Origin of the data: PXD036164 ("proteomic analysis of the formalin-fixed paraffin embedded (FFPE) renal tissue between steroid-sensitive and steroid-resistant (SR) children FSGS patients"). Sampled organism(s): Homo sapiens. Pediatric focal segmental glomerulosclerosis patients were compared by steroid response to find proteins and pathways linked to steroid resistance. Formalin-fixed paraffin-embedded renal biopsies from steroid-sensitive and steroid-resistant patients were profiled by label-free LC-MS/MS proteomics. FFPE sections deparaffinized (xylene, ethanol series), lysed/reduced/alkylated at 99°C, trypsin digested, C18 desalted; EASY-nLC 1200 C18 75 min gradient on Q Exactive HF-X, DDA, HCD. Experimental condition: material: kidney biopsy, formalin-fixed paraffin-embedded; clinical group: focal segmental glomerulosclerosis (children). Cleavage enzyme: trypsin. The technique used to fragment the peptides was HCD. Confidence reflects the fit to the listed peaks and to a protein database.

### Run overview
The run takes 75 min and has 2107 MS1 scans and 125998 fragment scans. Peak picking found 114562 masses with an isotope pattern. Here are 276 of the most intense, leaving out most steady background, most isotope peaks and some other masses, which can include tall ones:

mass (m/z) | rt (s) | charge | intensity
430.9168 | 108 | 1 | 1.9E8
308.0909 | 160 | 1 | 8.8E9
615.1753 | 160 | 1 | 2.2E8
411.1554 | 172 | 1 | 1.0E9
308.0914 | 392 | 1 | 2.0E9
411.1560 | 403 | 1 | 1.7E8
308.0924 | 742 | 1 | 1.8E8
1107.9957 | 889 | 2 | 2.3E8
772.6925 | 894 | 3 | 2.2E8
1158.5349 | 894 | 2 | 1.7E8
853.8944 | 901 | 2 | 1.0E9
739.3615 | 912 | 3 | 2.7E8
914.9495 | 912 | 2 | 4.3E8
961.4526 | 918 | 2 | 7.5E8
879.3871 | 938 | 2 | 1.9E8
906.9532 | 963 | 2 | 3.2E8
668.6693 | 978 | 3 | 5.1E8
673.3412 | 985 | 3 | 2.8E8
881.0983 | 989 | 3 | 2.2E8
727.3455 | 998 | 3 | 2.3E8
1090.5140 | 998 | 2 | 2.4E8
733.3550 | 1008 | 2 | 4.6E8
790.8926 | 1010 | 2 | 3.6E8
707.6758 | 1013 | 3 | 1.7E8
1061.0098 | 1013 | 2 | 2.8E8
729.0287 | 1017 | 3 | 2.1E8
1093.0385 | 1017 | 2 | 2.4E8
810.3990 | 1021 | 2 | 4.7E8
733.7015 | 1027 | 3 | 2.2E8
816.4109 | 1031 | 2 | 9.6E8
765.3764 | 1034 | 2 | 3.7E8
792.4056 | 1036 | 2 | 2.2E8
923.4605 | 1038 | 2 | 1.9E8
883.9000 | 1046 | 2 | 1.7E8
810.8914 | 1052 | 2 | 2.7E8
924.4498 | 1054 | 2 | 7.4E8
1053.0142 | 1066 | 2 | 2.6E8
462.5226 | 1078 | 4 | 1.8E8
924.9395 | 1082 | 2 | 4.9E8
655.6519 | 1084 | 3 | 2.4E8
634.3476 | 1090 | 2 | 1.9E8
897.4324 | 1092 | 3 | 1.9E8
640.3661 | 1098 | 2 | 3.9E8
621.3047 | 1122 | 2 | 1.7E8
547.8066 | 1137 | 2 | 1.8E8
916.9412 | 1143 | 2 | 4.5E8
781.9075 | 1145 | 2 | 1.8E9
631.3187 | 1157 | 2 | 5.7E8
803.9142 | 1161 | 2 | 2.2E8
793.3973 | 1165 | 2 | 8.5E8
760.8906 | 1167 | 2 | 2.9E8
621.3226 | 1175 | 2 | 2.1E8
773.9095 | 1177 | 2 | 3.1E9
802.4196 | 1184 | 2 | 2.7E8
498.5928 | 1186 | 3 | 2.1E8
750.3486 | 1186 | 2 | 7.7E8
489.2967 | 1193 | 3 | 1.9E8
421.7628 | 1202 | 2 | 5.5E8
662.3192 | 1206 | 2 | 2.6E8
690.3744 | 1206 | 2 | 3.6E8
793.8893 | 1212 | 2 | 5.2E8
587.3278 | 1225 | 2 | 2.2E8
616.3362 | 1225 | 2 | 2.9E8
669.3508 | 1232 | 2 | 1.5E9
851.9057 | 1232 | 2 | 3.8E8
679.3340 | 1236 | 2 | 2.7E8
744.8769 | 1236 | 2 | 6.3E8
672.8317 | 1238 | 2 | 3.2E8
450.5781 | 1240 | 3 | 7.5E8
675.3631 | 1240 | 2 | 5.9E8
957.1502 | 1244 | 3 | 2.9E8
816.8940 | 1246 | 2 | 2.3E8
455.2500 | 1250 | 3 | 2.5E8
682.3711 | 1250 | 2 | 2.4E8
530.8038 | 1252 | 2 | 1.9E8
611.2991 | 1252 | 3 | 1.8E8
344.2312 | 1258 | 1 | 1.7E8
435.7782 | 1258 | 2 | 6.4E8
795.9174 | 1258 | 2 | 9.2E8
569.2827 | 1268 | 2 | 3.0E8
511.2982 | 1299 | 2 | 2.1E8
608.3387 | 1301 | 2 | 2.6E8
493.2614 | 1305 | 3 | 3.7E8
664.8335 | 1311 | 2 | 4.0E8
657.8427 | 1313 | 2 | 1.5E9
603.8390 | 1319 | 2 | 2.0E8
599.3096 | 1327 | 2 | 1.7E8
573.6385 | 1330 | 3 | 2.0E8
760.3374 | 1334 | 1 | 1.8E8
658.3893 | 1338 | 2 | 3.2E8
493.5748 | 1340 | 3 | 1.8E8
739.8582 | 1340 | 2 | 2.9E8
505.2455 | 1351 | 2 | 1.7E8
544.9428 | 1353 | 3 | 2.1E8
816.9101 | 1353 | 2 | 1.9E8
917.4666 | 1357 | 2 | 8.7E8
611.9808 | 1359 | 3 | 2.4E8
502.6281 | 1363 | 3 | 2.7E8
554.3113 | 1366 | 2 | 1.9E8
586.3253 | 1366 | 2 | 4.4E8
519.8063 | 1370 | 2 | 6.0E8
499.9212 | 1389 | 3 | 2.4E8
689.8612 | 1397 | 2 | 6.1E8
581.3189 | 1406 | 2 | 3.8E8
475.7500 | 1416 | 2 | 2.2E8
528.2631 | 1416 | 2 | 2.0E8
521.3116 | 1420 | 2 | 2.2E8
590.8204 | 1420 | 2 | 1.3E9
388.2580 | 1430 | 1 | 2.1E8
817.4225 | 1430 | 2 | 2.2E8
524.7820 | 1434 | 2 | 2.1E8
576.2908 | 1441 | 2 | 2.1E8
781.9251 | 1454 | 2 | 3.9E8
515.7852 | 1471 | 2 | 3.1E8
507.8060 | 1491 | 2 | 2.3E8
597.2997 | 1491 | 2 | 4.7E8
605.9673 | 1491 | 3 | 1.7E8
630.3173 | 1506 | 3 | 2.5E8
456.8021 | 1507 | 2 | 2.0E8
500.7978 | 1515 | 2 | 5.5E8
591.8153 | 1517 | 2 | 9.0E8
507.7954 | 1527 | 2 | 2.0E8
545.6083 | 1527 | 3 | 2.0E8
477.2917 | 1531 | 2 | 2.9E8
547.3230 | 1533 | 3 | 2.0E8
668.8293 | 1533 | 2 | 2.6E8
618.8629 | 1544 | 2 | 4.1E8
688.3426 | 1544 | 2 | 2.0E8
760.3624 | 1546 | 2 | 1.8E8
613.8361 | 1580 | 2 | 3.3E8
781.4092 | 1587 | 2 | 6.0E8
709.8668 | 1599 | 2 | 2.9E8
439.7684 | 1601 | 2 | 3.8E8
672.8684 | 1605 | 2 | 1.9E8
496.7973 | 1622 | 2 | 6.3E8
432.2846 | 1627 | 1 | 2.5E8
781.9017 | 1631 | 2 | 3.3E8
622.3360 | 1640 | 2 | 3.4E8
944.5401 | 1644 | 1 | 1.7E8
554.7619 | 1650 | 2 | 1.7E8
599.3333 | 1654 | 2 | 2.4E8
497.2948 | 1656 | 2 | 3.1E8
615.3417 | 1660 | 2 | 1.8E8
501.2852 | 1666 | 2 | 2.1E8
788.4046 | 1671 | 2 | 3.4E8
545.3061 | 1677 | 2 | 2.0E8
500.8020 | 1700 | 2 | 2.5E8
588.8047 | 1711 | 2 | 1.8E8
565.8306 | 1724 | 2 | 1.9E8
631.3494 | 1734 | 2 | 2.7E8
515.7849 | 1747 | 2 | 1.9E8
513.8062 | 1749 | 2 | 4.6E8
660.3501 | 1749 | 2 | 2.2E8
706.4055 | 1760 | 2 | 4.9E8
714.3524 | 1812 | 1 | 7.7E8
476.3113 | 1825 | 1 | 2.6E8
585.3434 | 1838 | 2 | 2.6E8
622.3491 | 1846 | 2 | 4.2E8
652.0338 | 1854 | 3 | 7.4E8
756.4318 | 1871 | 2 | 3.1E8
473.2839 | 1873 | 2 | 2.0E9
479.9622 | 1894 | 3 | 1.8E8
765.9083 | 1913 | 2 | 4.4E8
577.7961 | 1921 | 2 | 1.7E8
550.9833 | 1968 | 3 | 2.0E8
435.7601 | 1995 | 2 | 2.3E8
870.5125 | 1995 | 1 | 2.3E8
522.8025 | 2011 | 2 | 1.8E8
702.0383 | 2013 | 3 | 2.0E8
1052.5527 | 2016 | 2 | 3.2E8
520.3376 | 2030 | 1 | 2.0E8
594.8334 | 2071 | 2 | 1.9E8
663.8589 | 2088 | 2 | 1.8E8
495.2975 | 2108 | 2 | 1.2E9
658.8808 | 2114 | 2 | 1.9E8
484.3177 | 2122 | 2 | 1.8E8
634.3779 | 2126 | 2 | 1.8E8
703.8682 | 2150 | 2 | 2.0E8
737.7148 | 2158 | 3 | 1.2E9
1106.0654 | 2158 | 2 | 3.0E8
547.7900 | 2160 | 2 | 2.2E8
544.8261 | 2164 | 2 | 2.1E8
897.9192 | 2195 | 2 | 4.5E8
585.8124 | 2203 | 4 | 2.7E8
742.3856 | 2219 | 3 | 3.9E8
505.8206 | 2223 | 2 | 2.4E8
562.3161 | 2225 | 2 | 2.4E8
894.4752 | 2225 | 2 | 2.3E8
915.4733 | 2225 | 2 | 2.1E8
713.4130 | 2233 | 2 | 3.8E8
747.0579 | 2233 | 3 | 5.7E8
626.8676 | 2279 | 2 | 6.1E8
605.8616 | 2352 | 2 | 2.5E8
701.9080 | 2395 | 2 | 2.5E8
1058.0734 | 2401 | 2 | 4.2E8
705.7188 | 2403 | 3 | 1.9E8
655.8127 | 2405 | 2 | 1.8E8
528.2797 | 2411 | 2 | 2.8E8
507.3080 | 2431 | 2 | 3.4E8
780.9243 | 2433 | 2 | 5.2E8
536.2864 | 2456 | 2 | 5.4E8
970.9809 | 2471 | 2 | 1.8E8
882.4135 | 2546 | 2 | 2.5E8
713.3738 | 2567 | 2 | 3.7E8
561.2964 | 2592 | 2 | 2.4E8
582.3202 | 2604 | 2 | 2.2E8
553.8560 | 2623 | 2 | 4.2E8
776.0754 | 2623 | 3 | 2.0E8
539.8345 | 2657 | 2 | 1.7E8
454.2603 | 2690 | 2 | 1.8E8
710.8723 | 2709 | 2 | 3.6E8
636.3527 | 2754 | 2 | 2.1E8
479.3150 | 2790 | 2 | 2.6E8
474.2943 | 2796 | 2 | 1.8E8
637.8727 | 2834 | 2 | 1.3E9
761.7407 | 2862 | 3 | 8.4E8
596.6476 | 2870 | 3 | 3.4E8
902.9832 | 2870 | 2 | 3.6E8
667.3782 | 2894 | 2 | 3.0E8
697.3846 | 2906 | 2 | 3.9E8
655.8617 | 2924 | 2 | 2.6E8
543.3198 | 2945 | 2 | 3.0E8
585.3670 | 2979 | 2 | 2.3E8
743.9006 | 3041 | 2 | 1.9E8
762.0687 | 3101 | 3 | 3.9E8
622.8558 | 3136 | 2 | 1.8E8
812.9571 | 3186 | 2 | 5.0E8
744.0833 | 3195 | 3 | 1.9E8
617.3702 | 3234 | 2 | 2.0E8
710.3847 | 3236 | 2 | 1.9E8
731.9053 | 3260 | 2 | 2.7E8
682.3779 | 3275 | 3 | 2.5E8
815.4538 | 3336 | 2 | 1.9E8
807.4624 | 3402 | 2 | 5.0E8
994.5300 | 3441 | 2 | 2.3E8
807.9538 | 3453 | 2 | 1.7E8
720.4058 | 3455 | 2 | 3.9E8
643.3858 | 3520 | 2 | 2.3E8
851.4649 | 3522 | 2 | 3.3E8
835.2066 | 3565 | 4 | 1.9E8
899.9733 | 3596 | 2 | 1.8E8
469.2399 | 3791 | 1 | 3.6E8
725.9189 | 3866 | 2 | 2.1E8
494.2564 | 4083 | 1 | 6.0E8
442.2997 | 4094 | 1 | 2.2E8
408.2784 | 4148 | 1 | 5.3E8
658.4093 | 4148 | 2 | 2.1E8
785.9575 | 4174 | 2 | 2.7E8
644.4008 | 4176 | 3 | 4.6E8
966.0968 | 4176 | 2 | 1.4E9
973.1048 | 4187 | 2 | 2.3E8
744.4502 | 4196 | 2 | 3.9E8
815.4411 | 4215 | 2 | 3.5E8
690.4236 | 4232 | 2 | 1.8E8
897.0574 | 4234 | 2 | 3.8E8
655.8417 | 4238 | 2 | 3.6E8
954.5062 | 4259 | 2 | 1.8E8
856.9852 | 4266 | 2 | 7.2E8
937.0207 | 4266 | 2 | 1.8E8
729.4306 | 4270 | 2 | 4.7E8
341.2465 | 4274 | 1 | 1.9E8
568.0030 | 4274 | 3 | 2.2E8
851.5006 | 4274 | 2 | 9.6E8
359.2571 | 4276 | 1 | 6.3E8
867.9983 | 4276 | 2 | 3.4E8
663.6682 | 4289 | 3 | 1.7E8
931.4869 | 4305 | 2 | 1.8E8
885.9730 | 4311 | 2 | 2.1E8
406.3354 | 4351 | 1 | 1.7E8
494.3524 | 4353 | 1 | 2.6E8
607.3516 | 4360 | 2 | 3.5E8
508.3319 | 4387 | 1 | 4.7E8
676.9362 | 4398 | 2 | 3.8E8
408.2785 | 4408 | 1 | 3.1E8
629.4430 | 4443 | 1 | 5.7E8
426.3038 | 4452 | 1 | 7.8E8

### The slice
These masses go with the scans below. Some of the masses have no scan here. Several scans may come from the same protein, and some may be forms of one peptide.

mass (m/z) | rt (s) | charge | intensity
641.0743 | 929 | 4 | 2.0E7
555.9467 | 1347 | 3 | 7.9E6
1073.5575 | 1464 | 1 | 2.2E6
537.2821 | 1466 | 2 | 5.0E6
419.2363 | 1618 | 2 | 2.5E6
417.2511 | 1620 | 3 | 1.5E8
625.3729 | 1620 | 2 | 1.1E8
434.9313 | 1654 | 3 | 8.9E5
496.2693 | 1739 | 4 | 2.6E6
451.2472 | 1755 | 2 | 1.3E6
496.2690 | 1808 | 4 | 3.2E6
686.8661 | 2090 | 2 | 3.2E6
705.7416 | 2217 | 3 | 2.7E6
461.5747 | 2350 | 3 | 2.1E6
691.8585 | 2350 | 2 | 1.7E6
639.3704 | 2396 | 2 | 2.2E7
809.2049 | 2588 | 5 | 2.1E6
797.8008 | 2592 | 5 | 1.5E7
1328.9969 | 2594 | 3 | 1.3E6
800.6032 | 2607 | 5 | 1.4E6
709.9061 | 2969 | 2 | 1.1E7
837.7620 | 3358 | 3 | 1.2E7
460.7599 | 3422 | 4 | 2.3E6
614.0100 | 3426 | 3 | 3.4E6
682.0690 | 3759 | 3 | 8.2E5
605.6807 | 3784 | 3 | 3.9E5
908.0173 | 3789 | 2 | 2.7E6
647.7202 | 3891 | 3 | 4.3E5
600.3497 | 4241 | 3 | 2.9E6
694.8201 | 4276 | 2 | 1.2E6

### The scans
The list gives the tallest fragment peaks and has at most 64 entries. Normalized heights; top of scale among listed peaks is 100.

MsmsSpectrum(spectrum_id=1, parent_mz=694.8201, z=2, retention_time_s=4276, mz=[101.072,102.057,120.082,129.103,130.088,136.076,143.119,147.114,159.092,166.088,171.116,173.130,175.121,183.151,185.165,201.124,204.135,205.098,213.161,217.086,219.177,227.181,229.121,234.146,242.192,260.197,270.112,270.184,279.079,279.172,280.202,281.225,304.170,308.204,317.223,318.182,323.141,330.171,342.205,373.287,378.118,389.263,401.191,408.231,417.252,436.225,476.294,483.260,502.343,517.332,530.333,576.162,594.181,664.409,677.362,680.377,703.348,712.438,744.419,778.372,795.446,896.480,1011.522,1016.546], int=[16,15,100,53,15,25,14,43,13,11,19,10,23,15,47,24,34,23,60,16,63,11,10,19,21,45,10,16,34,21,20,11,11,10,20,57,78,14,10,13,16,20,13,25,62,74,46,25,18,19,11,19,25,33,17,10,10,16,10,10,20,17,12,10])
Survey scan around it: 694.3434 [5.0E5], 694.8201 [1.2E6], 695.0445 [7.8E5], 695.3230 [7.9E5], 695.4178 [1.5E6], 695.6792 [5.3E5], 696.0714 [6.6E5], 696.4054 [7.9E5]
Peak annotations: 120.082 -> F immonium, 129.103 -> y1-H2O, 147.114 -> y1, 204.135 -> y2, 279.079 -> a2, 664.409 -> y6, 594.181 -> b5, 136.076 -> Y immonium, 795.446 -> y7, 317.223 -> y3, 517.332 -> y5, 896.480 -> y8, 378.118 -> b3, 130.088 -> y1-NH3, 1011.522 -> y9
Putative peptide: C[+39.9949]YADTMFSLLGK
Match confidence: moderate
Other contenders: none
From: Thiopurine S-methyltransferase (TPMT, P51580), if the peptide is right

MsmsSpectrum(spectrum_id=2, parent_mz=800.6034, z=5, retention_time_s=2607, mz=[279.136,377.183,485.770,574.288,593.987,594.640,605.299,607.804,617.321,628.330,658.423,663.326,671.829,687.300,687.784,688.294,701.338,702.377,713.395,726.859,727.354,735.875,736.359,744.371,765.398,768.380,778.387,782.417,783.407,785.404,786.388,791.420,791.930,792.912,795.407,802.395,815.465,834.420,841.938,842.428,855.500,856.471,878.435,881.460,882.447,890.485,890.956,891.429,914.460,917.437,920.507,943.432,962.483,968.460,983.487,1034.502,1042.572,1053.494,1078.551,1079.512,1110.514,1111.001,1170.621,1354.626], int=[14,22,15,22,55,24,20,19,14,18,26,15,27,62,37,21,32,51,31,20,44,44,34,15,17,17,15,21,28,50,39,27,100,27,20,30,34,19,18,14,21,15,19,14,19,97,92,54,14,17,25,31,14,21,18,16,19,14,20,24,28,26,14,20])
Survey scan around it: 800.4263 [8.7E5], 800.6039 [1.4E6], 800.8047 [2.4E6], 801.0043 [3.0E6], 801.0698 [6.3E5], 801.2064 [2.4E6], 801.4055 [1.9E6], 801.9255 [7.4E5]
Peak annotations: 593.987 -> y16+++, 785.404 -> y14++, 735.875 -> y13++, 727.354 -> y13-NH3++, 713.395 -> y7, 802.395 -> b14++, 1110.514 -> b20++, 671.829 -> y12++, 377.183 -> b3, 855.500 -> y8, 605.299 -> b5, 726.859 -> y13-H2O++, 607.804 -> y11++, 983.487 -> y18++, 841.938 -> y15++, 917.437 -> b16++, 485.770 -> y9++, 663.326 -> y12-NH3++, 881.460 -> y16-H2O++
Putative peptide: VYNLDFNPPHVHGIDDVTGEPLVQQEDDK[+14.0157]PEAVAAR
Match confidence: very low
Other contenders: none
From: Adenylate kinase 4, mitochondrial (AK4, P27144), if the peptide is right

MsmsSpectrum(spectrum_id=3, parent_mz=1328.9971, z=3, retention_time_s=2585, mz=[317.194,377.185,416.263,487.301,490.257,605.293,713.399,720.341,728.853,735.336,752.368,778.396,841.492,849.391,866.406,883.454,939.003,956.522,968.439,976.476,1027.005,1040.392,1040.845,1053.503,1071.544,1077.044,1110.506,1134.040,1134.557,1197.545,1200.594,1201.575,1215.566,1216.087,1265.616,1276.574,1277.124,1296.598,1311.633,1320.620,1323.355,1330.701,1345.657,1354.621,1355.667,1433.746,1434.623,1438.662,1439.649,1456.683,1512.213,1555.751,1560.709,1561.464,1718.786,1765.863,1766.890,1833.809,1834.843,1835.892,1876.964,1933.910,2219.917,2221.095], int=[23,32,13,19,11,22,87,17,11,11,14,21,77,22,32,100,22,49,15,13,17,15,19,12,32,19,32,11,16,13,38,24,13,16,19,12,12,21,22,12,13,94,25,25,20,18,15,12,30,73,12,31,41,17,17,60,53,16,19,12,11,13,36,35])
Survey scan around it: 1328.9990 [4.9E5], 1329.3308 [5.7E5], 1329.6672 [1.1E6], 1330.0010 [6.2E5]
Peak annotations: 883.454 -> y16++, 713.399 -> y7, 841.492 -> y8, 1456.683 -> y13, 956.522 -> y9, 1200.594 -> y11, 1071.544 -> y10, 866.406 -> b7, 1110.506 -> b20++, 377.185 -> b3, 1555.751 -> y14, 1439.649 -> y13-NH3, 317.194 -> y3, 1311.633 -> y12-NH3, 605.293 -> b5, 849.391 -> b7-NH3, 778.396 -> y14++, 1834.843 -> b33++, 487.301 -> y5, 720.341 -> y13-NH3++, 1027.005 -> y19++, 752.368 -> b6, 976.476 -> y18++, 1197.545 -> b10, 1215.566 -> b22++, 416.263 -> y4, 1320.620 -> b24-NH3++, 1876.964 -> y17-H2O, 735.336 -> b6-NH3, 490.257 -> b4, 1134.040 -> y21++, 728.853 -> y13++
Putative peptide: VYNLDFNPPHVHGIDDVTGEPLVQQEDDKPEAVAAR
Match confidence: very high
Other contenders: none
From: Adenylate kinase 4, mitochondrial (AK4, P27144)

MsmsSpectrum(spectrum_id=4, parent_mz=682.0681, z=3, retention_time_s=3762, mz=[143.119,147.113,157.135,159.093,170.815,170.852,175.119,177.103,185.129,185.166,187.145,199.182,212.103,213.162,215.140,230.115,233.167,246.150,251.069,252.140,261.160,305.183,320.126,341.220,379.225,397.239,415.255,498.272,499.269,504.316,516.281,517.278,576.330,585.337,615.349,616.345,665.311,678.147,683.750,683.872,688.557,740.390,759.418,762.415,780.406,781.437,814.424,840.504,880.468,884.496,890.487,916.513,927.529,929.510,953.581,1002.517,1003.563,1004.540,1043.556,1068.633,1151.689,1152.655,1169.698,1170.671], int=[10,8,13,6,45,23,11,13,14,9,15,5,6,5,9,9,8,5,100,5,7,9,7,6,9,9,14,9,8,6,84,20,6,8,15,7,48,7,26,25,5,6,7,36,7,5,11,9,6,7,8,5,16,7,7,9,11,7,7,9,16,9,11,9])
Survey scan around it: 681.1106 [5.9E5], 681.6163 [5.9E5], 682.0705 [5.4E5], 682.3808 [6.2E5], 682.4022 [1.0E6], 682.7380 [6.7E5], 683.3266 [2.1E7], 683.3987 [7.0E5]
Peak annotations: 516.281 -> y5, 762.415 -> y7, 1151.689 -> b11-H2O, 615.349 -> y6, 185.129 -> b2, 157.135 -> a2, 1169.698 -> b11, 1152.655 -> b11-NH3, 1068.633 -> b10, 498.272 -> y5-H2O, 305.183 -> y3, 585.337 -> b11++, 147.113 -> y1, 576.330 -> b11-H2O++
Putative peptide: LAEGLK[+14.0157]LTLDTIFVPNTGK
Match confidence: low
Other contenders: LAE[+14.0157]GLKLTLDTIFVPNTGK (very low); LAEGLKLTLD[+14.0157]TIFVPNTGK (very low)
Same sequence; the site is what is uncertain.
From: Non-selective voltage-gated ion channel VDAC3 (VDAC3, Q9Y277)

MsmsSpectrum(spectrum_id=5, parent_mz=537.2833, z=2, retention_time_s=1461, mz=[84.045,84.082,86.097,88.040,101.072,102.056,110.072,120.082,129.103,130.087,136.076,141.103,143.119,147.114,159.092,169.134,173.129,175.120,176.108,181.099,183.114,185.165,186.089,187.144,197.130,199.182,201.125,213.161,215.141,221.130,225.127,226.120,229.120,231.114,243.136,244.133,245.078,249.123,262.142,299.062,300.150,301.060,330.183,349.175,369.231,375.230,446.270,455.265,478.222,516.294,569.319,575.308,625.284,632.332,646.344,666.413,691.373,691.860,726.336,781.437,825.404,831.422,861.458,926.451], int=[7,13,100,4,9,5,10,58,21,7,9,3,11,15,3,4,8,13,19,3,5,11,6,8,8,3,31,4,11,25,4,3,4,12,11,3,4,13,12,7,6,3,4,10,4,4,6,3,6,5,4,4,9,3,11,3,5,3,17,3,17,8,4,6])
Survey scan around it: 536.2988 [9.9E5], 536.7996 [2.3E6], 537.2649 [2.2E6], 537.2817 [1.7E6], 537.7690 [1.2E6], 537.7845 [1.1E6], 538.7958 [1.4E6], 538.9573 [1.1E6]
Peak annotations: 86.097 -> L/I immonium, 129.103 -> y1-H2O, 147.114 -> y1, 84.082 -> K-NH3 immonium, 262.142 -> y2, 215.141 -> a2, 646.344 -> y6, 243.136 -> b2, 101.072 -> Q immonium, 831.422 -> y8, 130.087 -> y1-NH3, 84.045 -> E-H2O immonium, 446.270 -> y4, 102.056 -> a1, 575.308 -> y5, 88.040 -> D immonium, 375.230 -> y3, 225.127 -> b2-H2O, 244.133 -> y2-H2O
Putative peptide: [+27.9949]-TLGQAEALDK
Match confidence: high
Other contenders: none
From: Adenylate kinase 4, mitochondrial (AK4, P27144)

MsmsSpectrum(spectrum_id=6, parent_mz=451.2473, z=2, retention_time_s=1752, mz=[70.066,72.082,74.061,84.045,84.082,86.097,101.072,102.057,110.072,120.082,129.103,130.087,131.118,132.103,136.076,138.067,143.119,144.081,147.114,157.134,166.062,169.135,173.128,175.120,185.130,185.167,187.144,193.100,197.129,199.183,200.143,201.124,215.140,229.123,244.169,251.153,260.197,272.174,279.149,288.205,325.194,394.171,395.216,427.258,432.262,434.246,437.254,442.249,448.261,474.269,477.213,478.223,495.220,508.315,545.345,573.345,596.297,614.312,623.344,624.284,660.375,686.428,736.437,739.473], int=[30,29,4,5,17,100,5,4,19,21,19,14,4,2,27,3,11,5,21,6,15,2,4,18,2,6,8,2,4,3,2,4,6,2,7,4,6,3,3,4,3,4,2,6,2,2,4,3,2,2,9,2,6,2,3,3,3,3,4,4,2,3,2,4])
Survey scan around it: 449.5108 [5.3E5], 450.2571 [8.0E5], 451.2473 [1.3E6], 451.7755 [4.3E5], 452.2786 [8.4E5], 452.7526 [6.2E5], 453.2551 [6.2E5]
Peak annotations: 86.097 -> L/I immonium, 120.082 -> F immonium, 147.114 -> y1, 129.103 -> y1-H2O, 110.072 -> H immonium, 84.082 -> K-NH3 immonium, 166.062 -> b1, 130.087 -> y1-NH3, 477.213 -> b4-H2O, 260.197 -> y2, 495.220 -> b4, 623.344 -> y5, 624.284 -> b5-H2O, 394.171 -> b3, 251.153 -> a2, 74.061 -> T immonium, 138.067 -> a1, 442.249 -> p-H2O++, 279.149 -> b2, 508.315 -> y4, 736.437 -> y6
Putative peptide: [+27.9949]-HLDTFLK
Match confidence: high
Other contenders: none
From: Thiopurine S-methyltransferase (TPMT, P51580)

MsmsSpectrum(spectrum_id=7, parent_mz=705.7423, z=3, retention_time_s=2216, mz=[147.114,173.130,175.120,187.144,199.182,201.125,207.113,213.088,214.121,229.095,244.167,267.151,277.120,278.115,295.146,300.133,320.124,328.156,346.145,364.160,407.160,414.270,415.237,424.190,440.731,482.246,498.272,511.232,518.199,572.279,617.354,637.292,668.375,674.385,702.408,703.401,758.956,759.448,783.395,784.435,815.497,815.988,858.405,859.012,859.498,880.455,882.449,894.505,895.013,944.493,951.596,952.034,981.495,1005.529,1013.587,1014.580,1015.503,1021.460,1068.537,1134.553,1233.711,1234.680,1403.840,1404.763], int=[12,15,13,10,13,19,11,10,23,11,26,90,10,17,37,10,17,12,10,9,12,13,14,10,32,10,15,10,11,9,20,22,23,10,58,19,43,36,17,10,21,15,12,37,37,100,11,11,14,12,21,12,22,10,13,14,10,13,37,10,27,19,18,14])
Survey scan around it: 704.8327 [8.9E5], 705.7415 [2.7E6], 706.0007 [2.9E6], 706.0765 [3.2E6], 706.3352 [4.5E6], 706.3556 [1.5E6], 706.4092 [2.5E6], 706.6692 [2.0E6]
Peak annotations: 702.408 -> y13++, 758.956 -> y14++, 859.012 -> y16++, 1233.711 -> y11, 214.121 -> b2, 815.497 -> y15++, 617.354 -> y11++, 147.114 -> y1, 328.156 -> b3, 300.133 -> NNA internal
Putative peptide: VNNASLIGLGYTQTLR[+14.0157]PGVK
Match confidence: very low
Other contenders: VNNASLIGLGYTQTLRPGVK[+14.0157] (very low)
Same sequence; the site is what is uncertain.
From: Non-selective voltage-gated ion channel VDAC3 (VDAC3, Q9Y277), if the peptide is right

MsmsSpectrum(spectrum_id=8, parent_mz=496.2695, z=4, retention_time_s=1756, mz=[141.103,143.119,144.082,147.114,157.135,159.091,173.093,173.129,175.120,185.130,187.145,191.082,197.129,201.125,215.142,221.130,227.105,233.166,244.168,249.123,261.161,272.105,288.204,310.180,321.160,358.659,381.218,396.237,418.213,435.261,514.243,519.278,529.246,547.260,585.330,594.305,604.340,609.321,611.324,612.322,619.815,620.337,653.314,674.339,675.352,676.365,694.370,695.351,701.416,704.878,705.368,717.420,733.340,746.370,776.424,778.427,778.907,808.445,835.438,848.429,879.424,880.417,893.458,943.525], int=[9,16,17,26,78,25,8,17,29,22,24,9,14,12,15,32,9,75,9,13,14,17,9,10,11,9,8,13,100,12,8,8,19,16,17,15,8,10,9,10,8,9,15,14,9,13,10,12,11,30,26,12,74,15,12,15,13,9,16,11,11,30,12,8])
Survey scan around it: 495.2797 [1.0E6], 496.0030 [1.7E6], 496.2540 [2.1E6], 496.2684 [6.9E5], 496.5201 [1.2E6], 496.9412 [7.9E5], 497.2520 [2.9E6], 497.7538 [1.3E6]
Peak annotations: 157.135 -> a2, 704.878 -> y12++, 175.120 -> y1, 185.130 -> b2, 835.438 -> y14++, 676.365 -> y11++, 612.322 -> y4-NH3, 288.204 -> y2, 519.278 -> y13+++, 619.815 -> y10++
Putative peptide: IAQNFGLQHLSSGH[+57.0215]FLR
Match confidence: very low
Other contenders: IAQNFGLQH[+57.0215]LSSGHFLR (very low)
Same sequence; the site is what is uncertain.
From: Adenylate kinase 4, mitochondrial (AK4, P27144), if the peptide is right

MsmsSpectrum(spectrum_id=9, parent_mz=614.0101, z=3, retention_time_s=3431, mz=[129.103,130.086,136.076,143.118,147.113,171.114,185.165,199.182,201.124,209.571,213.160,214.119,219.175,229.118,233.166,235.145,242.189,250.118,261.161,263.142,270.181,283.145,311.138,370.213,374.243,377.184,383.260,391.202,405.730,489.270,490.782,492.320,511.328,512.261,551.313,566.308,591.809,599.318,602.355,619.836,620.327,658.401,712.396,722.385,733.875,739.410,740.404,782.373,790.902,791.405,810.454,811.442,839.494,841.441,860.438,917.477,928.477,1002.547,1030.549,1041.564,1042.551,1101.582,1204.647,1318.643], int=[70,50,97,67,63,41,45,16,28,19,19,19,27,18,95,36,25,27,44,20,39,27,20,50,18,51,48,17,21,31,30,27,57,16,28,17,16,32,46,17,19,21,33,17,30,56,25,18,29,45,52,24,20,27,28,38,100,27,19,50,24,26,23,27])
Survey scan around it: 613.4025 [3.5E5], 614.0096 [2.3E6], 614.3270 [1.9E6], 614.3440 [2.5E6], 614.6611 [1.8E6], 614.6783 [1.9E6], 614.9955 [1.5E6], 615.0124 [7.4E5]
Peak annotations: 129.103 -> y1-H2O, 147.113 -> y1, 739.410 -> y6, 370.213 -> y6++, 130.086 -> y1-NH3, 602.355 -> y5, 791.405 -> b14++ isotope, 490.782 -> y8++, 733.875 -> b13++, 790.902 -> b14++, 860.438 -> b8, 1101.582 -> b10, 242.189 -> y2-H2O, 374.243 -> y3, 722.385 -> y6-NH3, 619.836 -> b11++
Putative peptide: VSKAVEVM[+15.9949]IQHVENLK
Match confidence: high
Other contenders: none
From: Inositol 1,4,5-triphosphate receptor associated 2 (IRAG2, Q12912)
Likely co-fragmented peptide: IFYVNYLSELSEHVK (3+, m/z 614.33): 261.161 -> b2, 599.318 -> y5, 712.396 -> y6, 841.441 -> y7, 928.477 -> y8, 1041.564 -> y9

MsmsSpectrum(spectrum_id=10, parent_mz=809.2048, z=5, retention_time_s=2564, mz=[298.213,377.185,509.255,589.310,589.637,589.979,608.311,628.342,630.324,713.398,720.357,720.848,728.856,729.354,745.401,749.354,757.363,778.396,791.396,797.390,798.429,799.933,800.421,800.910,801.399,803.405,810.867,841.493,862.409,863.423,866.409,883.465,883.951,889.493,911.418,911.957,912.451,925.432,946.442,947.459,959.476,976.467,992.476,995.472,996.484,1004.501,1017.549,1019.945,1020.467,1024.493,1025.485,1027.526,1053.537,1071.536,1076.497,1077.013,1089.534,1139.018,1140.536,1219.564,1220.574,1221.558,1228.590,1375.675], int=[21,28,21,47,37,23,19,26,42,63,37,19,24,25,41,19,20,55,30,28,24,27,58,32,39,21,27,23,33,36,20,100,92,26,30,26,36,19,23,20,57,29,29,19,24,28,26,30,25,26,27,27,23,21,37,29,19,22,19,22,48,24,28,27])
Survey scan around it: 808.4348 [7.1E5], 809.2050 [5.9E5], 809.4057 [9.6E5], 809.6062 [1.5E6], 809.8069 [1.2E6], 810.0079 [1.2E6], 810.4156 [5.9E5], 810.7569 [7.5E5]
Peak annotations: 883.465 -> y16++, 713.398 -> y7, 778.396 -> y14++, 589.310 -> y16+++, 720.357 -> y13-NH3++, 377.185 -> b3, 729.354 -> y13++ isotope, 728.856 -> y13++, 1053.537 -> y10-H2O, 841.493 -> y8, 946.442 -> b8-NH3, 1139.018 -> b20++, 1071.536 -> y10, 866.409 -> b7, 995.472 -> b17++
Putative peptide: VYNLDFNPPH[+57.0215]VHGIDDVTGEPLVQQEDDKPEAVAAR
Match confidence: very low
Other contenders: VYNLDFNPPHVH[+57.0215]GIDDVTGEPLVQQEDDKPEAVAAR (very low)
Same sequence; the site is what is uncertain.
From: Adenylate kinase 4, mitochondrial (AK4, P27144), if the peptide is right

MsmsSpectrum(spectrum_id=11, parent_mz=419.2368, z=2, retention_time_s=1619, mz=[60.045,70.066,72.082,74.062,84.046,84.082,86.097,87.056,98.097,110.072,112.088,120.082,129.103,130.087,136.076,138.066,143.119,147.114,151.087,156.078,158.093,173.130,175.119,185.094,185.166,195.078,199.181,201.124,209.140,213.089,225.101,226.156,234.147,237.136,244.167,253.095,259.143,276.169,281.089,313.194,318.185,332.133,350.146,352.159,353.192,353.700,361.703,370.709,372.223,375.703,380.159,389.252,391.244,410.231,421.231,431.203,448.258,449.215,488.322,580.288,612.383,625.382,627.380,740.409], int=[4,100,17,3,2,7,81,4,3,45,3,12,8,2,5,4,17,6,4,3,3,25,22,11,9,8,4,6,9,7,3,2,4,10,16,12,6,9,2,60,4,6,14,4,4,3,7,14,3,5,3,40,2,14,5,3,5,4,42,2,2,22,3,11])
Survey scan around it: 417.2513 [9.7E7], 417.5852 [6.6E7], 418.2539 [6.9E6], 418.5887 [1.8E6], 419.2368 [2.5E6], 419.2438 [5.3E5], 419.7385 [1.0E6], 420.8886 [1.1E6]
Peak annotations: 70.066 -> P immonium, 86.097 -> L/I immonium, 313.194 -> y5++, 110.072 -> H immonium, 488.322 -> y4, 389.252 -> y3, 625.382 -> y5, 175.119 -> y1, 72.082 -> V immonium, 350.146 -> b3, 370.709 -> y6++, 410.231 -> p-H2O++, 253.095 -> DH internal, 185.094 -> a2, 740.409 -> y6, 237.136 -> HV internal, 209.140 -> HV-CO internal, 276.169 -> y2, 195.078 -> b2-H2O, 213.089 -> b2, 361.703 -> y6-H2O++, 259.143 -> y2-NH3, 449.215 -> b4, 74.062 -> T immonium, 158.093 -> y1-NH3, 225.101 -> DH-CO internal, 112.088 -> R-NH3 immonium, 431.203 -> b4-H2O, 372.223 -> y3-NH3
Putative peptide: PDHVITR
Match confidence: very high
Other contenders: none
From: Adenylate kinase 4, mitochondrial (AK4, P27144)

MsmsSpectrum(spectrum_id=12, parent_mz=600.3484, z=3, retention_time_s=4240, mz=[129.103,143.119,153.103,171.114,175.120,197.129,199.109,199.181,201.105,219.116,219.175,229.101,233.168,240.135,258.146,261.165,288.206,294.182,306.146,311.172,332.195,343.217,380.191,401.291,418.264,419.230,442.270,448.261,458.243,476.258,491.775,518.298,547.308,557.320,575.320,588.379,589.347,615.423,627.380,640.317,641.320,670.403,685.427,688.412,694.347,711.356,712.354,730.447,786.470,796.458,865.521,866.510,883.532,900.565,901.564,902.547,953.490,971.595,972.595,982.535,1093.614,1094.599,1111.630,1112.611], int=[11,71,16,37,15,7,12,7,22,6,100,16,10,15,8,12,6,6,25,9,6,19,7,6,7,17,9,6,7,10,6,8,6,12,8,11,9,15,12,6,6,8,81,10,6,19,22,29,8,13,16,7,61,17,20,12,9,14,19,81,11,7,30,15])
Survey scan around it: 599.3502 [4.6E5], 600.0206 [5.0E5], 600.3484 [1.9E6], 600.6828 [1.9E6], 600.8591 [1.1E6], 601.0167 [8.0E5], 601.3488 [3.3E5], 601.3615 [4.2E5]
Peak annotations: 685.427 -> y7, 143.119 -> a2, 883.532 -> y9, 171.114 -> b2, 1111.630 -> y11, 306.146 -> SAF internal, 201.105 -> PM-CO internal, 343.217 -> y7++, 419.230 -> ISAF internal, 865.521 -> y9-H2O, 153.103 -> b2-H2O, 229.101 -> PM internal, 240.135 -> b3-H2O, 199.109 -> PT internal, 1093.614 -> y11-H2O, 129.103 -> y1-H2O, 588.379 -> y6, 476.258 -> b5, 688.412 -> b7, 442.270 -> y9++, 311.172 -> b4-H2O, 589.347 -> b6, 786.470 -> y8, 258.146 -> b3, 670.403 -> b7-H2O, 458.243 -> b5-H2O, 418.264 -> y4, 866.510 -> y9-NH3, 197.129 -> VP internal, 1094.599 -> y11-NH3, 219.116 -> AF internal, 448.261 -> a5, 547.308 -> y11-H2O++
Putative peptide: GISAFLVPMPTPGLTLGK
Match confidence: very high
Other contenders: none
From: Short-chain specific acyl-CoA dehydrogenase, mitochondrial (ACADS, P16219)
Likely co-fragmented peptide: EHLLM[+15.9949]ALAGIDTLLIR (3+, m/z 599.02): 175.120 -> y1, 288.206 -> y2, 401.291 -> y3, 615.423 -> y5, 640.317 -> b5, 711.356 -> b6, 730.447 -> y6, 971.595 -> y9

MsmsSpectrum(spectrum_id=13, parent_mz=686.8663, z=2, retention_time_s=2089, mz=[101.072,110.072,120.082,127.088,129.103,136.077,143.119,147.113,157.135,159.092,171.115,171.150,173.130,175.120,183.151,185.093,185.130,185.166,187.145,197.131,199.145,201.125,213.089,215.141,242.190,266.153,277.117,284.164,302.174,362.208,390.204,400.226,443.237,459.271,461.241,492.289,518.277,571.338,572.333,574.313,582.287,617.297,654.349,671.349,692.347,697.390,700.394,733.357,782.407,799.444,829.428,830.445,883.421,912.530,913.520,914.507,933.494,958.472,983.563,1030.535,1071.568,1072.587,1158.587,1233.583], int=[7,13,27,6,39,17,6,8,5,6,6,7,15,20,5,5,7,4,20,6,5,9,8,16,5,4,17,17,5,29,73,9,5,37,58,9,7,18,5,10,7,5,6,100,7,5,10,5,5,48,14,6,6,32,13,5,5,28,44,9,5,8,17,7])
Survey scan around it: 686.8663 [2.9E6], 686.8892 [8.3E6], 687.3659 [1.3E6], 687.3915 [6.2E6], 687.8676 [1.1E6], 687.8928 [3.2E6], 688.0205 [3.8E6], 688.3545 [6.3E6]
Peak annotations: 958.472 -> y7, 187.145 -> a2, 175.120 -> y1, 571.338 -> y4, 284.164 -> b3-H2O, 1158.587 -> y9, 215.141 -> b2, 829.428 -> y6, 197.131 -> b2-H2O, 159.092 -> W immonium, 302.174 -> b3
Putative peptide: LTSIEEEPLWR
Match confidence: very high
Other contenders: none
From: Sodium/glucose cotransporter 4 (SLC5A9, Q2M3M2)

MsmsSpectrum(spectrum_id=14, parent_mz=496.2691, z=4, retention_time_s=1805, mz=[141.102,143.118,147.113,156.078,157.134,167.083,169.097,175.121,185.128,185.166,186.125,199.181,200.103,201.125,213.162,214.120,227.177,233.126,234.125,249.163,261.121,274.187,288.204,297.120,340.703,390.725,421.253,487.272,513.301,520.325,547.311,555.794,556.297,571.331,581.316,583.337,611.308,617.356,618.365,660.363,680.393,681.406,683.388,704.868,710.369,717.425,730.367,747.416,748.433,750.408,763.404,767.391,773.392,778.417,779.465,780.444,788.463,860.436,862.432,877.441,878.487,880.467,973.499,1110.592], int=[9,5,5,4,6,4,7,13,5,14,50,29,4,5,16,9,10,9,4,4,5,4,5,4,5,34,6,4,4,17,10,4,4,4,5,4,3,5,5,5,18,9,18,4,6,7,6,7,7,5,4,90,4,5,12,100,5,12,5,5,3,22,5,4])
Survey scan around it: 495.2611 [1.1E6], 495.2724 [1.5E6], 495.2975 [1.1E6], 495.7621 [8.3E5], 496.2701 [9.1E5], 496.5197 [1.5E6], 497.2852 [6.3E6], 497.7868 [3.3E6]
Peak annotations: 175.121 -> y1, 860.436 -> y7, 157.134 -> a2, 185.128 -> b2, 288.204 -> y2, 778.417 -> y13++, 704.868 -> y12++, 556.297 -> b5-H2O, 1110.592 -> y9, 487.272 -> y8++, 555.794 -> y9++, 773.392 -> y6, 611.308 -> y10-NH3++
Putative peptide: IAQNFGLQHLSSGH[+57.0215]FLR
Match confidence: very low
Other contenders: none
From: Adenylate kinase 4, mitochondrial (AK4, P27144), if the peptide is right

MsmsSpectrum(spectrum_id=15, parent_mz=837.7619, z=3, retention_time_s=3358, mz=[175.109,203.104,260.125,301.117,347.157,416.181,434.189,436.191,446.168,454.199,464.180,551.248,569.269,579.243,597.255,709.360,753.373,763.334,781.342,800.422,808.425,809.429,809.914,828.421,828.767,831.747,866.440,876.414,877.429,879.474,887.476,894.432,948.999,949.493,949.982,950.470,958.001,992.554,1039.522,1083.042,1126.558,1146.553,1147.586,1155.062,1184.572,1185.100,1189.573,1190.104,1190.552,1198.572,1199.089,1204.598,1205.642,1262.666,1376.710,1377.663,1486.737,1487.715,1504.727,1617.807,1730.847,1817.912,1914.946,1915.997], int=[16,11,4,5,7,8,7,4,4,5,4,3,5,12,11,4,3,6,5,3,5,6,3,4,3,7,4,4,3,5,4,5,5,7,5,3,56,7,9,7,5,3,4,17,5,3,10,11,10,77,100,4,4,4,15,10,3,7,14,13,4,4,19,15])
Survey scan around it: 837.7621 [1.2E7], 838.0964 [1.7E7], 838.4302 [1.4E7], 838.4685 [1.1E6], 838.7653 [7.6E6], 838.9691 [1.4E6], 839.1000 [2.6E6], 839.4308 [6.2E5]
Peak annotations: 1617.807 -> y12, 1039.522 -> y16-H2O++, 416.181 -> b4, 831.747 -> p-H2O+++, 1083.042 -> y17-H2O++, 809.429 -> y12++, 763.334 -> b7-H2O, 781.342 -> b7, 894.432 -> b8, 1204.598 -> y9, 876.414 -> b8-H2O, 1147.586 -> y18-NH3++, 800.422 -> y12-H2O++
Putative peptide: AEQSLHDLQERLH[+57.0215]KAQEEHR
Match confidence: very low
Other contenders: AEQSLHDLQERLHKAQEEH[+57.0215]R (very low)
Same sequence; the site is what is uncertain.
From: Stromal interaction molecule 1 (STIM1, Q13586), if the peptide is right

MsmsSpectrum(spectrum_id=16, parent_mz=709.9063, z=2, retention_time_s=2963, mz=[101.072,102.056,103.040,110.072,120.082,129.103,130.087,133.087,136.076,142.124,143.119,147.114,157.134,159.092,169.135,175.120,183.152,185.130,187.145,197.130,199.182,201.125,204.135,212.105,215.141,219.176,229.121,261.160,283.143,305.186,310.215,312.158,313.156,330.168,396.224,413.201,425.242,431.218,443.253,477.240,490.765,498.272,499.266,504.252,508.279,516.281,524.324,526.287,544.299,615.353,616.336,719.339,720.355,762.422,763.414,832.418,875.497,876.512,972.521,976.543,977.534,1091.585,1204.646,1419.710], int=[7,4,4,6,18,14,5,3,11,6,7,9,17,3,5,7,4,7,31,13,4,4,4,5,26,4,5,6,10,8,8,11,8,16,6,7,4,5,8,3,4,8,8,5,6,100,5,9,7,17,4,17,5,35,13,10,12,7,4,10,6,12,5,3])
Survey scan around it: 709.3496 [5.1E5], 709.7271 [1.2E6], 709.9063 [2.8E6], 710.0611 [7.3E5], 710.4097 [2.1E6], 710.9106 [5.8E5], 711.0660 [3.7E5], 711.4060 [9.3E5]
Peak annotations: 516.281 -> y5, 762.422 -> y7, 187.145 -> a2, 215.141 -> b2, 120.082 -> F immonium, 615.353 -> y6, 330.168 -> TLD internal, 129.103 -> y1-H2O, 197.130 -> b2-H2O, 1091.585 -> y10, 875.497 -> y8, 312.158 -> TLD-H2O internal, 976.543 -> y9, 147.114 -> y1, 526.287 -> b5-H2O, 310.215 -> b3-H2O, 443.253 -> b4, 305.186 -> y3, 498.272 -> y5-H2O, 544.299 -> b5, 261.160 -> IF internal, 431.218 -> TLDT internal, 130.087 -> y1-NH3, 1204.646 -> y11, 229.121 -> LD internal, 212.105 -> PN internal, 204.135 -> y2, 201.125 -> LD-CO internal, 425.242 -> b4-H2O, 477.240 -> DTIF internal
Putative peptide: LTLDTIFVPNTGK
Match confidence: very high
Other contenders: none
From: Non-selective voltage-gated ion channel VDAC3 (VDAC3, Q9Y277)

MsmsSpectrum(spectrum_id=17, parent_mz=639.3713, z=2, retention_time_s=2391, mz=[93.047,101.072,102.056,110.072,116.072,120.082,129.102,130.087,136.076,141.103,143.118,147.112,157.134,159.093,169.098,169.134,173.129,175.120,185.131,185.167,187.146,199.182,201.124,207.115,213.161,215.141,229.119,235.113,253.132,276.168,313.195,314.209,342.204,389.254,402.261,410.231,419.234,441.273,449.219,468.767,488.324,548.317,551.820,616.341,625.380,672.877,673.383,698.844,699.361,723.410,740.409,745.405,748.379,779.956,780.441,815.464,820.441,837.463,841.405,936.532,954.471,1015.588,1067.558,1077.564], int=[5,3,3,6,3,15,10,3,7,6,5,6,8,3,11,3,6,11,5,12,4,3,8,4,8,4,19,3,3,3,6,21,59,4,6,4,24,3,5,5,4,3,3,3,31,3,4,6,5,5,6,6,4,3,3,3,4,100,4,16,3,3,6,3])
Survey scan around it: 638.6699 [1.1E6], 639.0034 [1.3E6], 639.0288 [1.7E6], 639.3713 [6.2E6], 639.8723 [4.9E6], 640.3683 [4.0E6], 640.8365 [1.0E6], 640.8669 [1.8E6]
Compared with scan 11, the neutral mass is about 440.27 Da heavier. Shared peaks include scan 11's y1, y2, y3, y4, y5, y5++ and y6.
Peak annotations: 837.463 -> y7, 342.204 -> b3, 625.380 -> y5, 419.234 -> y7++, 314.209 -> a3, 229.119 -> b2, 936.532 -> y8, 185.167 -> LV-CO internal, 175.120 -> y1, 213.161 -> LV internal, 201.124 -> a2, 110.072 -> H immonium, 740.409 -> y6, 313.195 -> y5++, 468.767 -> y8++, 449.219 -> VPDH internal, 215.141 -> IT internal, 187.146 -> IT-CO internal, 410.231 -> y7-H2O++, 820.441 -> y7-NH3, 389.254 -> y3, 488.324 -> y4, 276.168 -> y2, 441.273 -> b4
Putative peptide: [+27.9949]-SLLVPDHVITR
Match confidence: high
Other contenders: none
From: Adenylate kinase 4, mitochondrial (AK4, P27144)

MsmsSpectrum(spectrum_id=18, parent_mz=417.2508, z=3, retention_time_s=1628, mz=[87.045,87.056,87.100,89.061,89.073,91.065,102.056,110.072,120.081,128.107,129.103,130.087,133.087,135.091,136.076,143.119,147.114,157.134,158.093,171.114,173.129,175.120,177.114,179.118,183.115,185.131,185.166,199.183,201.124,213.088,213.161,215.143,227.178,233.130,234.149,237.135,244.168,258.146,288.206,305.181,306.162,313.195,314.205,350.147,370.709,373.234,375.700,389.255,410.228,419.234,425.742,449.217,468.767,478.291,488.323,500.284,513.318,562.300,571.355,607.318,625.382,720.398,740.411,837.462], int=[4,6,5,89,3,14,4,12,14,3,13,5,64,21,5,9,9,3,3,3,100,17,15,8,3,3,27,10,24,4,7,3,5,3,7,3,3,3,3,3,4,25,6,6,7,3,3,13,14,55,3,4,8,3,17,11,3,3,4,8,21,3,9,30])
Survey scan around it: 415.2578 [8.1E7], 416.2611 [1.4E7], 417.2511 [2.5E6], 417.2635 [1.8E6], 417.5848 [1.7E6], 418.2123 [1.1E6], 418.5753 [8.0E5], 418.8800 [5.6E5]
Compared with scan 17, this peptide measures about 28.00 Da lighter. Recurring here: scan 17's y3, y4, y5, y5++, y6, y7, y7++ and y8++. Moved by the same mass: scan 17's b2 to 201.124, b3 to 314.205.
Peak annotations: 173.129 -> a2, 419.234 -> y7++, 837.462 -> y7, 185.166 -> LV-CO internal, 313.195 -> y5++, 201.124 -> b2, 625.382 -> y5, 175.120 -> y1, 488.323 -> y4, 410.228 -> y7-H2O++, 389.255 -> y3, 110.072 -> H immonium, 199.183 -> LL-CO internal, 740.411 -> y6, 468.767 -> y8++, 370.709 -> y6++, 213.161 -> LV internal, 350.147 -> PDH internal, 314.205 -> b3, 227.178 -> LL internal, 213.088 -> PD internal, 449.217 -> VPDH internal, 158.093 -> y1-NH3, 183.115 -> b2-H2O, 562.300 -> PDHVI internal, 237.135 -> HV internal
Putative peptide: SLLVPDHVITR
Match confidence: very high
Other contenders: none
From: Adenylate kinase 4, mitochondrial (AK4, P27144)

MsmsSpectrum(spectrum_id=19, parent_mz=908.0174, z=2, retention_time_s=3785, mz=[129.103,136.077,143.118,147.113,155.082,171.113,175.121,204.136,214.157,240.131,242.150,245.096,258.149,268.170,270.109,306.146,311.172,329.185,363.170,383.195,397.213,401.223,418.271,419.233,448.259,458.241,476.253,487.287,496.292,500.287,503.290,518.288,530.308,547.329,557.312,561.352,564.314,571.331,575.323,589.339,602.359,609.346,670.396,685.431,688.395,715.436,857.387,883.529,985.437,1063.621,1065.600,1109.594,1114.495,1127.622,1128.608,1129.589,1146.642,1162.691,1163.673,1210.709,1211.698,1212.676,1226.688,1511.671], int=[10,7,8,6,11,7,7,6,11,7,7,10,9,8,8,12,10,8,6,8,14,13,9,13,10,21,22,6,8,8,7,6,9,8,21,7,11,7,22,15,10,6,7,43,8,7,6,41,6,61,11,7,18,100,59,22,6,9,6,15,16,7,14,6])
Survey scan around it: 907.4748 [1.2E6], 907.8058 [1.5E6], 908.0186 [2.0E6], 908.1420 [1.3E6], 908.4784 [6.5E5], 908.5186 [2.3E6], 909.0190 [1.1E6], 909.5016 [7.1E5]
Compared with scan 12, the neutral mass is about 16.00 Da heavier. Recurring here: that scan's b2, b3, b5, b6, y4, y7 and y9. Shifted by that mass: scan 12's y11 to 1127.622.
Peak annotations: 1127.622 -> y11, 1063.621 -> y11-CH4SO, 685.431 -> y7, 883.529 -> y9, 476.253 -> b5, 458.241 -> b5-H2O, 589.339 -> b6, 1226.688 -> y12, 419.233 -> ISAF internal, 306.146 -> SAF internal, 564.314 -> y11++, 155.082 -> PG internal, 311.172 -> b4-H2O, 448.259 -> a5, 129.103 -> y1-H2O, 245.096 -> PM[+15.9949] internal, 1162.691 -> y12-CH4SO, 258.149 -> b3, 418.271 -> y4, 329.185 -> b4, 143.118 -> a2, 688.395 -> b7, 240.131 -> b3-H2O, 171.113 -> b2, 670.396 -> y13++, 571.331 -> b6-H2O, 1109.594 -> y11-H2O, 147.113 -> y1, 204.136 -> y2
Putative peptide: GISAFLVPM[+15.9949]PTPGLTLGK
Match confidence: very high
Other contenders: none
From: Short-chain specific acyl-CoA dehydrogenase, mitochondrial (ACADS, P16219)

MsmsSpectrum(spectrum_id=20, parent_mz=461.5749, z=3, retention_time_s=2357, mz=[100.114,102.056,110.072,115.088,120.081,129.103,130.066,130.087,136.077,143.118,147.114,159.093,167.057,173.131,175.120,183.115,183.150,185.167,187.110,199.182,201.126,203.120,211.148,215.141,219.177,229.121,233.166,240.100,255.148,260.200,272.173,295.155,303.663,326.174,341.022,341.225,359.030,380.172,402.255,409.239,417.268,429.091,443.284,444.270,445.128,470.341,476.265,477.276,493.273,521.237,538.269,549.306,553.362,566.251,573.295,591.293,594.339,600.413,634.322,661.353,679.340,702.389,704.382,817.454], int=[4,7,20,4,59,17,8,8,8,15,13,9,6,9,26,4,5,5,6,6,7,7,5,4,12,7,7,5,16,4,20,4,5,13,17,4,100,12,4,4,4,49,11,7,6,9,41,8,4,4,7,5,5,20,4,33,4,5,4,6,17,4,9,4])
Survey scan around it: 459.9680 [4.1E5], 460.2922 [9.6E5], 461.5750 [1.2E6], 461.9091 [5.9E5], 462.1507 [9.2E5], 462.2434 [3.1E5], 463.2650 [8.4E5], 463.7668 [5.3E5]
Peak annotations: 120.081 -> F immonium, 476.265 -> y4, 591.293 -> y5, 175.120 -> y1, 566.251 -> b4, 272.173 -> y2, 110.072 -> H immonium, 679.340 -> b5, 255.148 -> y2-NH3, 380.172 -> b3, 159.093 -> W immonium, 704.382 -> y6, 409.239 -> y7++, 817.454 -> y7, 493.273 -> y8-H2O++
Putative peptide: [+57.0215]-GQHWLLDGFPR
Match confidence: low
Other contenders: GQH[+57.0215]WLLDGFPR (very low)
Same sequence; the site is what is uncertain.
From: Adenylate kinase 4, mitochondrial (AK4, P27144), if the peptide is right

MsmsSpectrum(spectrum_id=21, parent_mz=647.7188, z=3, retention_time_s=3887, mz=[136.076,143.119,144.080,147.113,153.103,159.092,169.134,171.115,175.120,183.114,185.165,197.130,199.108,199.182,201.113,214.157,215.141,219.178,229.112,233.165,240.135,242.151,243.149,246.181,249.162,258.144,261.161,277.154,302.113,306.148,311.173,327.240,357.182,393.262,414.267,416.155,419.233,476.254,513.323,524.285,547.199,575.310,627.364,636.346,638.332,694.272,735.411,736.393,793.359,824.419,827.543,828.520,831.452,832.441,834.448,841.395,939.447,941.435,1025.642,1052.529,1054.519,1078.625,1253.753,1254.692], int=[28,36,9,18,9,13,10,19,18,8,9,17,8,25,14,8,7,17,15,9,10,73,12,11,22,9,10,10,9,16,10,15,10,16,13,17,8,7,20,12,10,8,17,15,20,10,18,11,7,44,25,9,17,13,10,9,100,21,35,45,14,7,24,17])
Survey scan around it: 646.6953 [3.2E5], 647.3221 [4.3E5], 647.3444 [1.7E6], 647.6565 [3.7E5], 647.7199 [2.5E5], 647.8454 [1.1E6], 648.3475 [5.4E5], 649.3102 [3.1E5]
Peak annotations: 143.119 -> a2, 1025.642 -> y10, 827.543 -> y8, 1253.753 -> y12, 513.323 -> y10++, 171.115 -> b2, 147.113 -> y1, 627.364 -> y12++, 306.148 -> SAF internal, 414.267 -> y8++, 311.173 -> b4-H2O, 240.135 -> b3-H2O, 258.144 -> b3, 153.103 -> b2-H2O, 419.233 -> ISAF internal, 476.254 -> b5
Putative peptide: GISAFLVPMPTPGLTLGK[+14.0157]K
Match confidence: very low
Other contenders: none
From: Short-chain specific acyl-CoA dehydrogenase, mitochondrial (ACADS, P16219), if the peptide is right

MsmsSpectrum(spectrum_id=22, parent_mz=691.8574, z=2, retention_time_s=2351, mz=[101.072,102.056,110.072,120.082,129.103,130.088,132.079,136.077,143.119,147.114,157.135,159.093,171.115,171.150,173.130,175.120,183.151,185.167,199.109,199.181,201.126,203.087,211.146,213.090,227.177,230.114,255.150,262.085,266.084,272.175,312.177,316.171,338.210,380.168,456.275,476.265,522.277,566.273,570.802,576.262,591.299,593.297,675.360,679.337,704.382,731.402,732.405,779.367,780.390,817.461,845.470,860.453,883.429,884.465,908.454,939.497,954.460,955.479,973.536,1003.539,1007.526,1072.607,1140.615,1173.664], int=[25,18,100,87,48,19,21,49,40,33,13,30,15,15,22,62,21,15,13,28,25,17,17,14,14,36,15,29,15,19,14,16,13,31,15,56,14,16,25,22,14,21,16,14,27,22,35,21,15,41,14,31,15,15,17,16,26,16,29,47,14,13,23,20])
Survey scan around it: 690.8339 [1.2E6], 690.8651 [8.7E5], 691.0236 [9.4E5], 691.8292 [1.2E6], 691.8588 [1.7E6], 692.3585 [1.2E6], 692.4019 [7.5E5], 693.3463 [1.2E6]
Peak annotations: 110.072 -> H immonium, 120.082 -> F immonium, 175.120 -> y1, 476.265 -> y4, 1003.539 -> y8, 817.461 -> y7, 380.168 -> b3, 159.093 -> W immonium, 704.382 -> y6, 101.072 -> Q immonium, 570.802 -> y9++, 1140.615 -> y9, 272.175 -> y2, 255.150 -> y2-NH3, 591.299 -> y5, 679.337 -> b5
Putative peptide: [+57.0215]-GQHWLLDGFPR
Match confidence: moderate
Other contenders: none
From: Adenylate kinase 4, mitochondrial (AK4, P27144), if the peptide is right

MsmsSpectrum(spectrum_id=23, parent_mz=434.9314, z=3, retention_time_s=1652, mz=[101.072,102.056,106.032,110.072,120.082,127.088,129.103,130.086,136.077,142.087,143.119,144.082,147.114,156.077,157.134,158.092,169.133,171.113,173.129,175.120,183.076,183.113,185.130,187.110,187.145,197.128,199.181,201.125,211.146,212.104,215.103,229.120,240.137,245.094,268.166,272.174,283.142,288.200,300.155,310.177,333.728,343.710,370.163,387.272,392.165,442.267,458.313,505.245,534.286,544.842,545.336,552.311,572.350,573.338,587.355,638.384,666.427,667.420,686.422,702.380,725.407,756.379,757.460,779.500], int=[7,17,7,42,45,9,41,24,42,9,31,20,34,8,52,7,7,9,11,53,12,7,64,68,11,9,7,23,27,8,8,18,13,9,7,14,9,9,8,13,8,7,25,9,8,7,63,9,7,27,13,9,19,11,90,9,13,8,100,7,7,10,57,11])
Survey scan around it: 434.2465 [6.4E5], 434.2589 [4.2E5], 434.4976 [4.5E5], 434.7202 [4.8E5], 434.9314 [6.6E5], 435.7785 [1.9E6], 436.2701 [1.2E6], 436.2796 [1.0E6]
Peak annotations: none made
Putative peptide: no reliable match

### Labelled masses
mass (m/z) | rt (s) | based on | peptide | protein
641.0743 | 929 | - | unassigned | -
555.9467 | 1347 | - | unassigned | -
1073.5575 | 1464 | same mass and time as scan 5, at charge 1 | [+27.9949]-TLGQAEALDK | AK4
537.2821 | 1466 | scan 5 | [+27.9949]-TLGQAEALDK | AK4
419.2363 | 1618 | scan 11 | PDHVITR | AK4
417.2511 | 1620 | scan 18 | SLLVPDHVITR | AK4
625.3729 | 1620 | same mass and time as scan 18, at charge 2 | SLLVPDHVITR | AK4
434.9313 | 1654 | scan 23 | unassigned | -
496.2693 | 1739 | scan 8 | IAQNFGLQHLSSGH[+57.0215]FLR (only a guess) | AK4, if the peptide is right
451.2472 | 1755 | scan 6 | [+27.9949]-HLDTFLK | TPMT
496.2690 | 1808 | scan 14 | IAQNFGLQHLSSGH[+57.0215]FLR (only a guess) | AK4, if the peptide is right
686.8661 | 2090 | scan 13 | LTSIEEEPLWR | SLC5A9
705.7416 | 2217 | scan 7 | VNNASLIGLGYTQTLR[+14.0157]PGVK (only a guess) | VDAC3, if the peptide is right
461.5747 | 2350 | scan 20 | [+57.0215]-GQHWLLDGFPR (only a guess) | AK4, if the peptide is right
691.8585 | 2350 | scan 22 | [+57.0215]-GQHWLLDGFPR (uncertain) | AK4, if the peptide is right
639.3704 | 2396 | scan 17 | [+27.9949]-SLLVPDHVITR | AK4
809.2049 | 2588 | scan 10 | VYNLDFNPPH[+57.0215]VHGIDDVTGEPLVQQEDDKPEAVAAR (only a guess) | AK4, if the peptide is right
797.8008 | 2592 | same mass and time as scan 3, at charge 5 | VYNLDFNPPHVHGIDDVTGEPLVQQEDDKPEAVAAR | AK4
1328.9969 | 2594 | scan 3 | VYNLDFNPPHVHGIDDVTGEPLVQQEDDKPEAVAAR | AK4
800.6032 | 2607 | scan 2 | VYNLDFNPPHVHGIDDVTGEPLVQQEDDK[+14.0157]PEAVAAR (only a guess) | AK4, if the peptide is right
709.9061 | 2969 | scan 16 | LTLDTIFVPNTGK | VDAC3
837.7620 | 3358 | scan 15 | AEQSLHDLQERLH[+57.0215]KAQEEHR (only a guess) | STIM1, if the peptide is right
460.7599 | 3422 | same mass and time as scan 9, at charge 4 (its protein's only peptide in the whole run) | VSKAVEVM[+15.9949]IQHVENLK | IRAG2 (rests on one peptide)
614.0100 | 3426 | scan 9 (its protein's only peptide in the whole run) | VSKAVEVM[+15.9949]IQHVENLK | IRAG2 (rests on one peptide)
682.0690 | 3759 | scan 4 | LAEGLK[+14.0157]LTLDTIFVPNTGK (site uncertain) | VDAC3
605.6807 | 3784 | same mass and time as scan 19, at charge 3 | GISAFLVPM[+15.9949]PTPGLTLGK | ACADS
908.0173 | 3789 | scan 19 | GISAFLVPM[+15.9949]PTPGLTLGK | ACADS
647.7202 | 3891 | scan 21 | GISAFLVPMPTPGLTLGK[+14.0157]K (only a guess) | ACADS, if the peptide is right
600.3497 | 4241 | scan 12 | GISAFLVPMPTPGLTLGK | ACADS
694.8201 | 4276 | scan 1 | C[+39.9949]YADTMFSLLGK (uncertain) | TPMT, if the peptide is right

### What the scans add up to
- Scans 3, 5, 11, 17 and 18: 4 peptides of Adenylate kinase 4, mitochondrial (AK4, P27144). These scans cover residues 61-71, 93-102 and 135-170 of its 223 residues. Scans 2, 8, 10, 14, 20 and 22 may belong here too.
- Scans 4 and 16: 2 peptides of Non-selective voltage-gated ion channel VDAC3 (VDAC3, Q9Y277). These scans cover residues 91-109 of its 283 residues. Scan 7 may belong here too.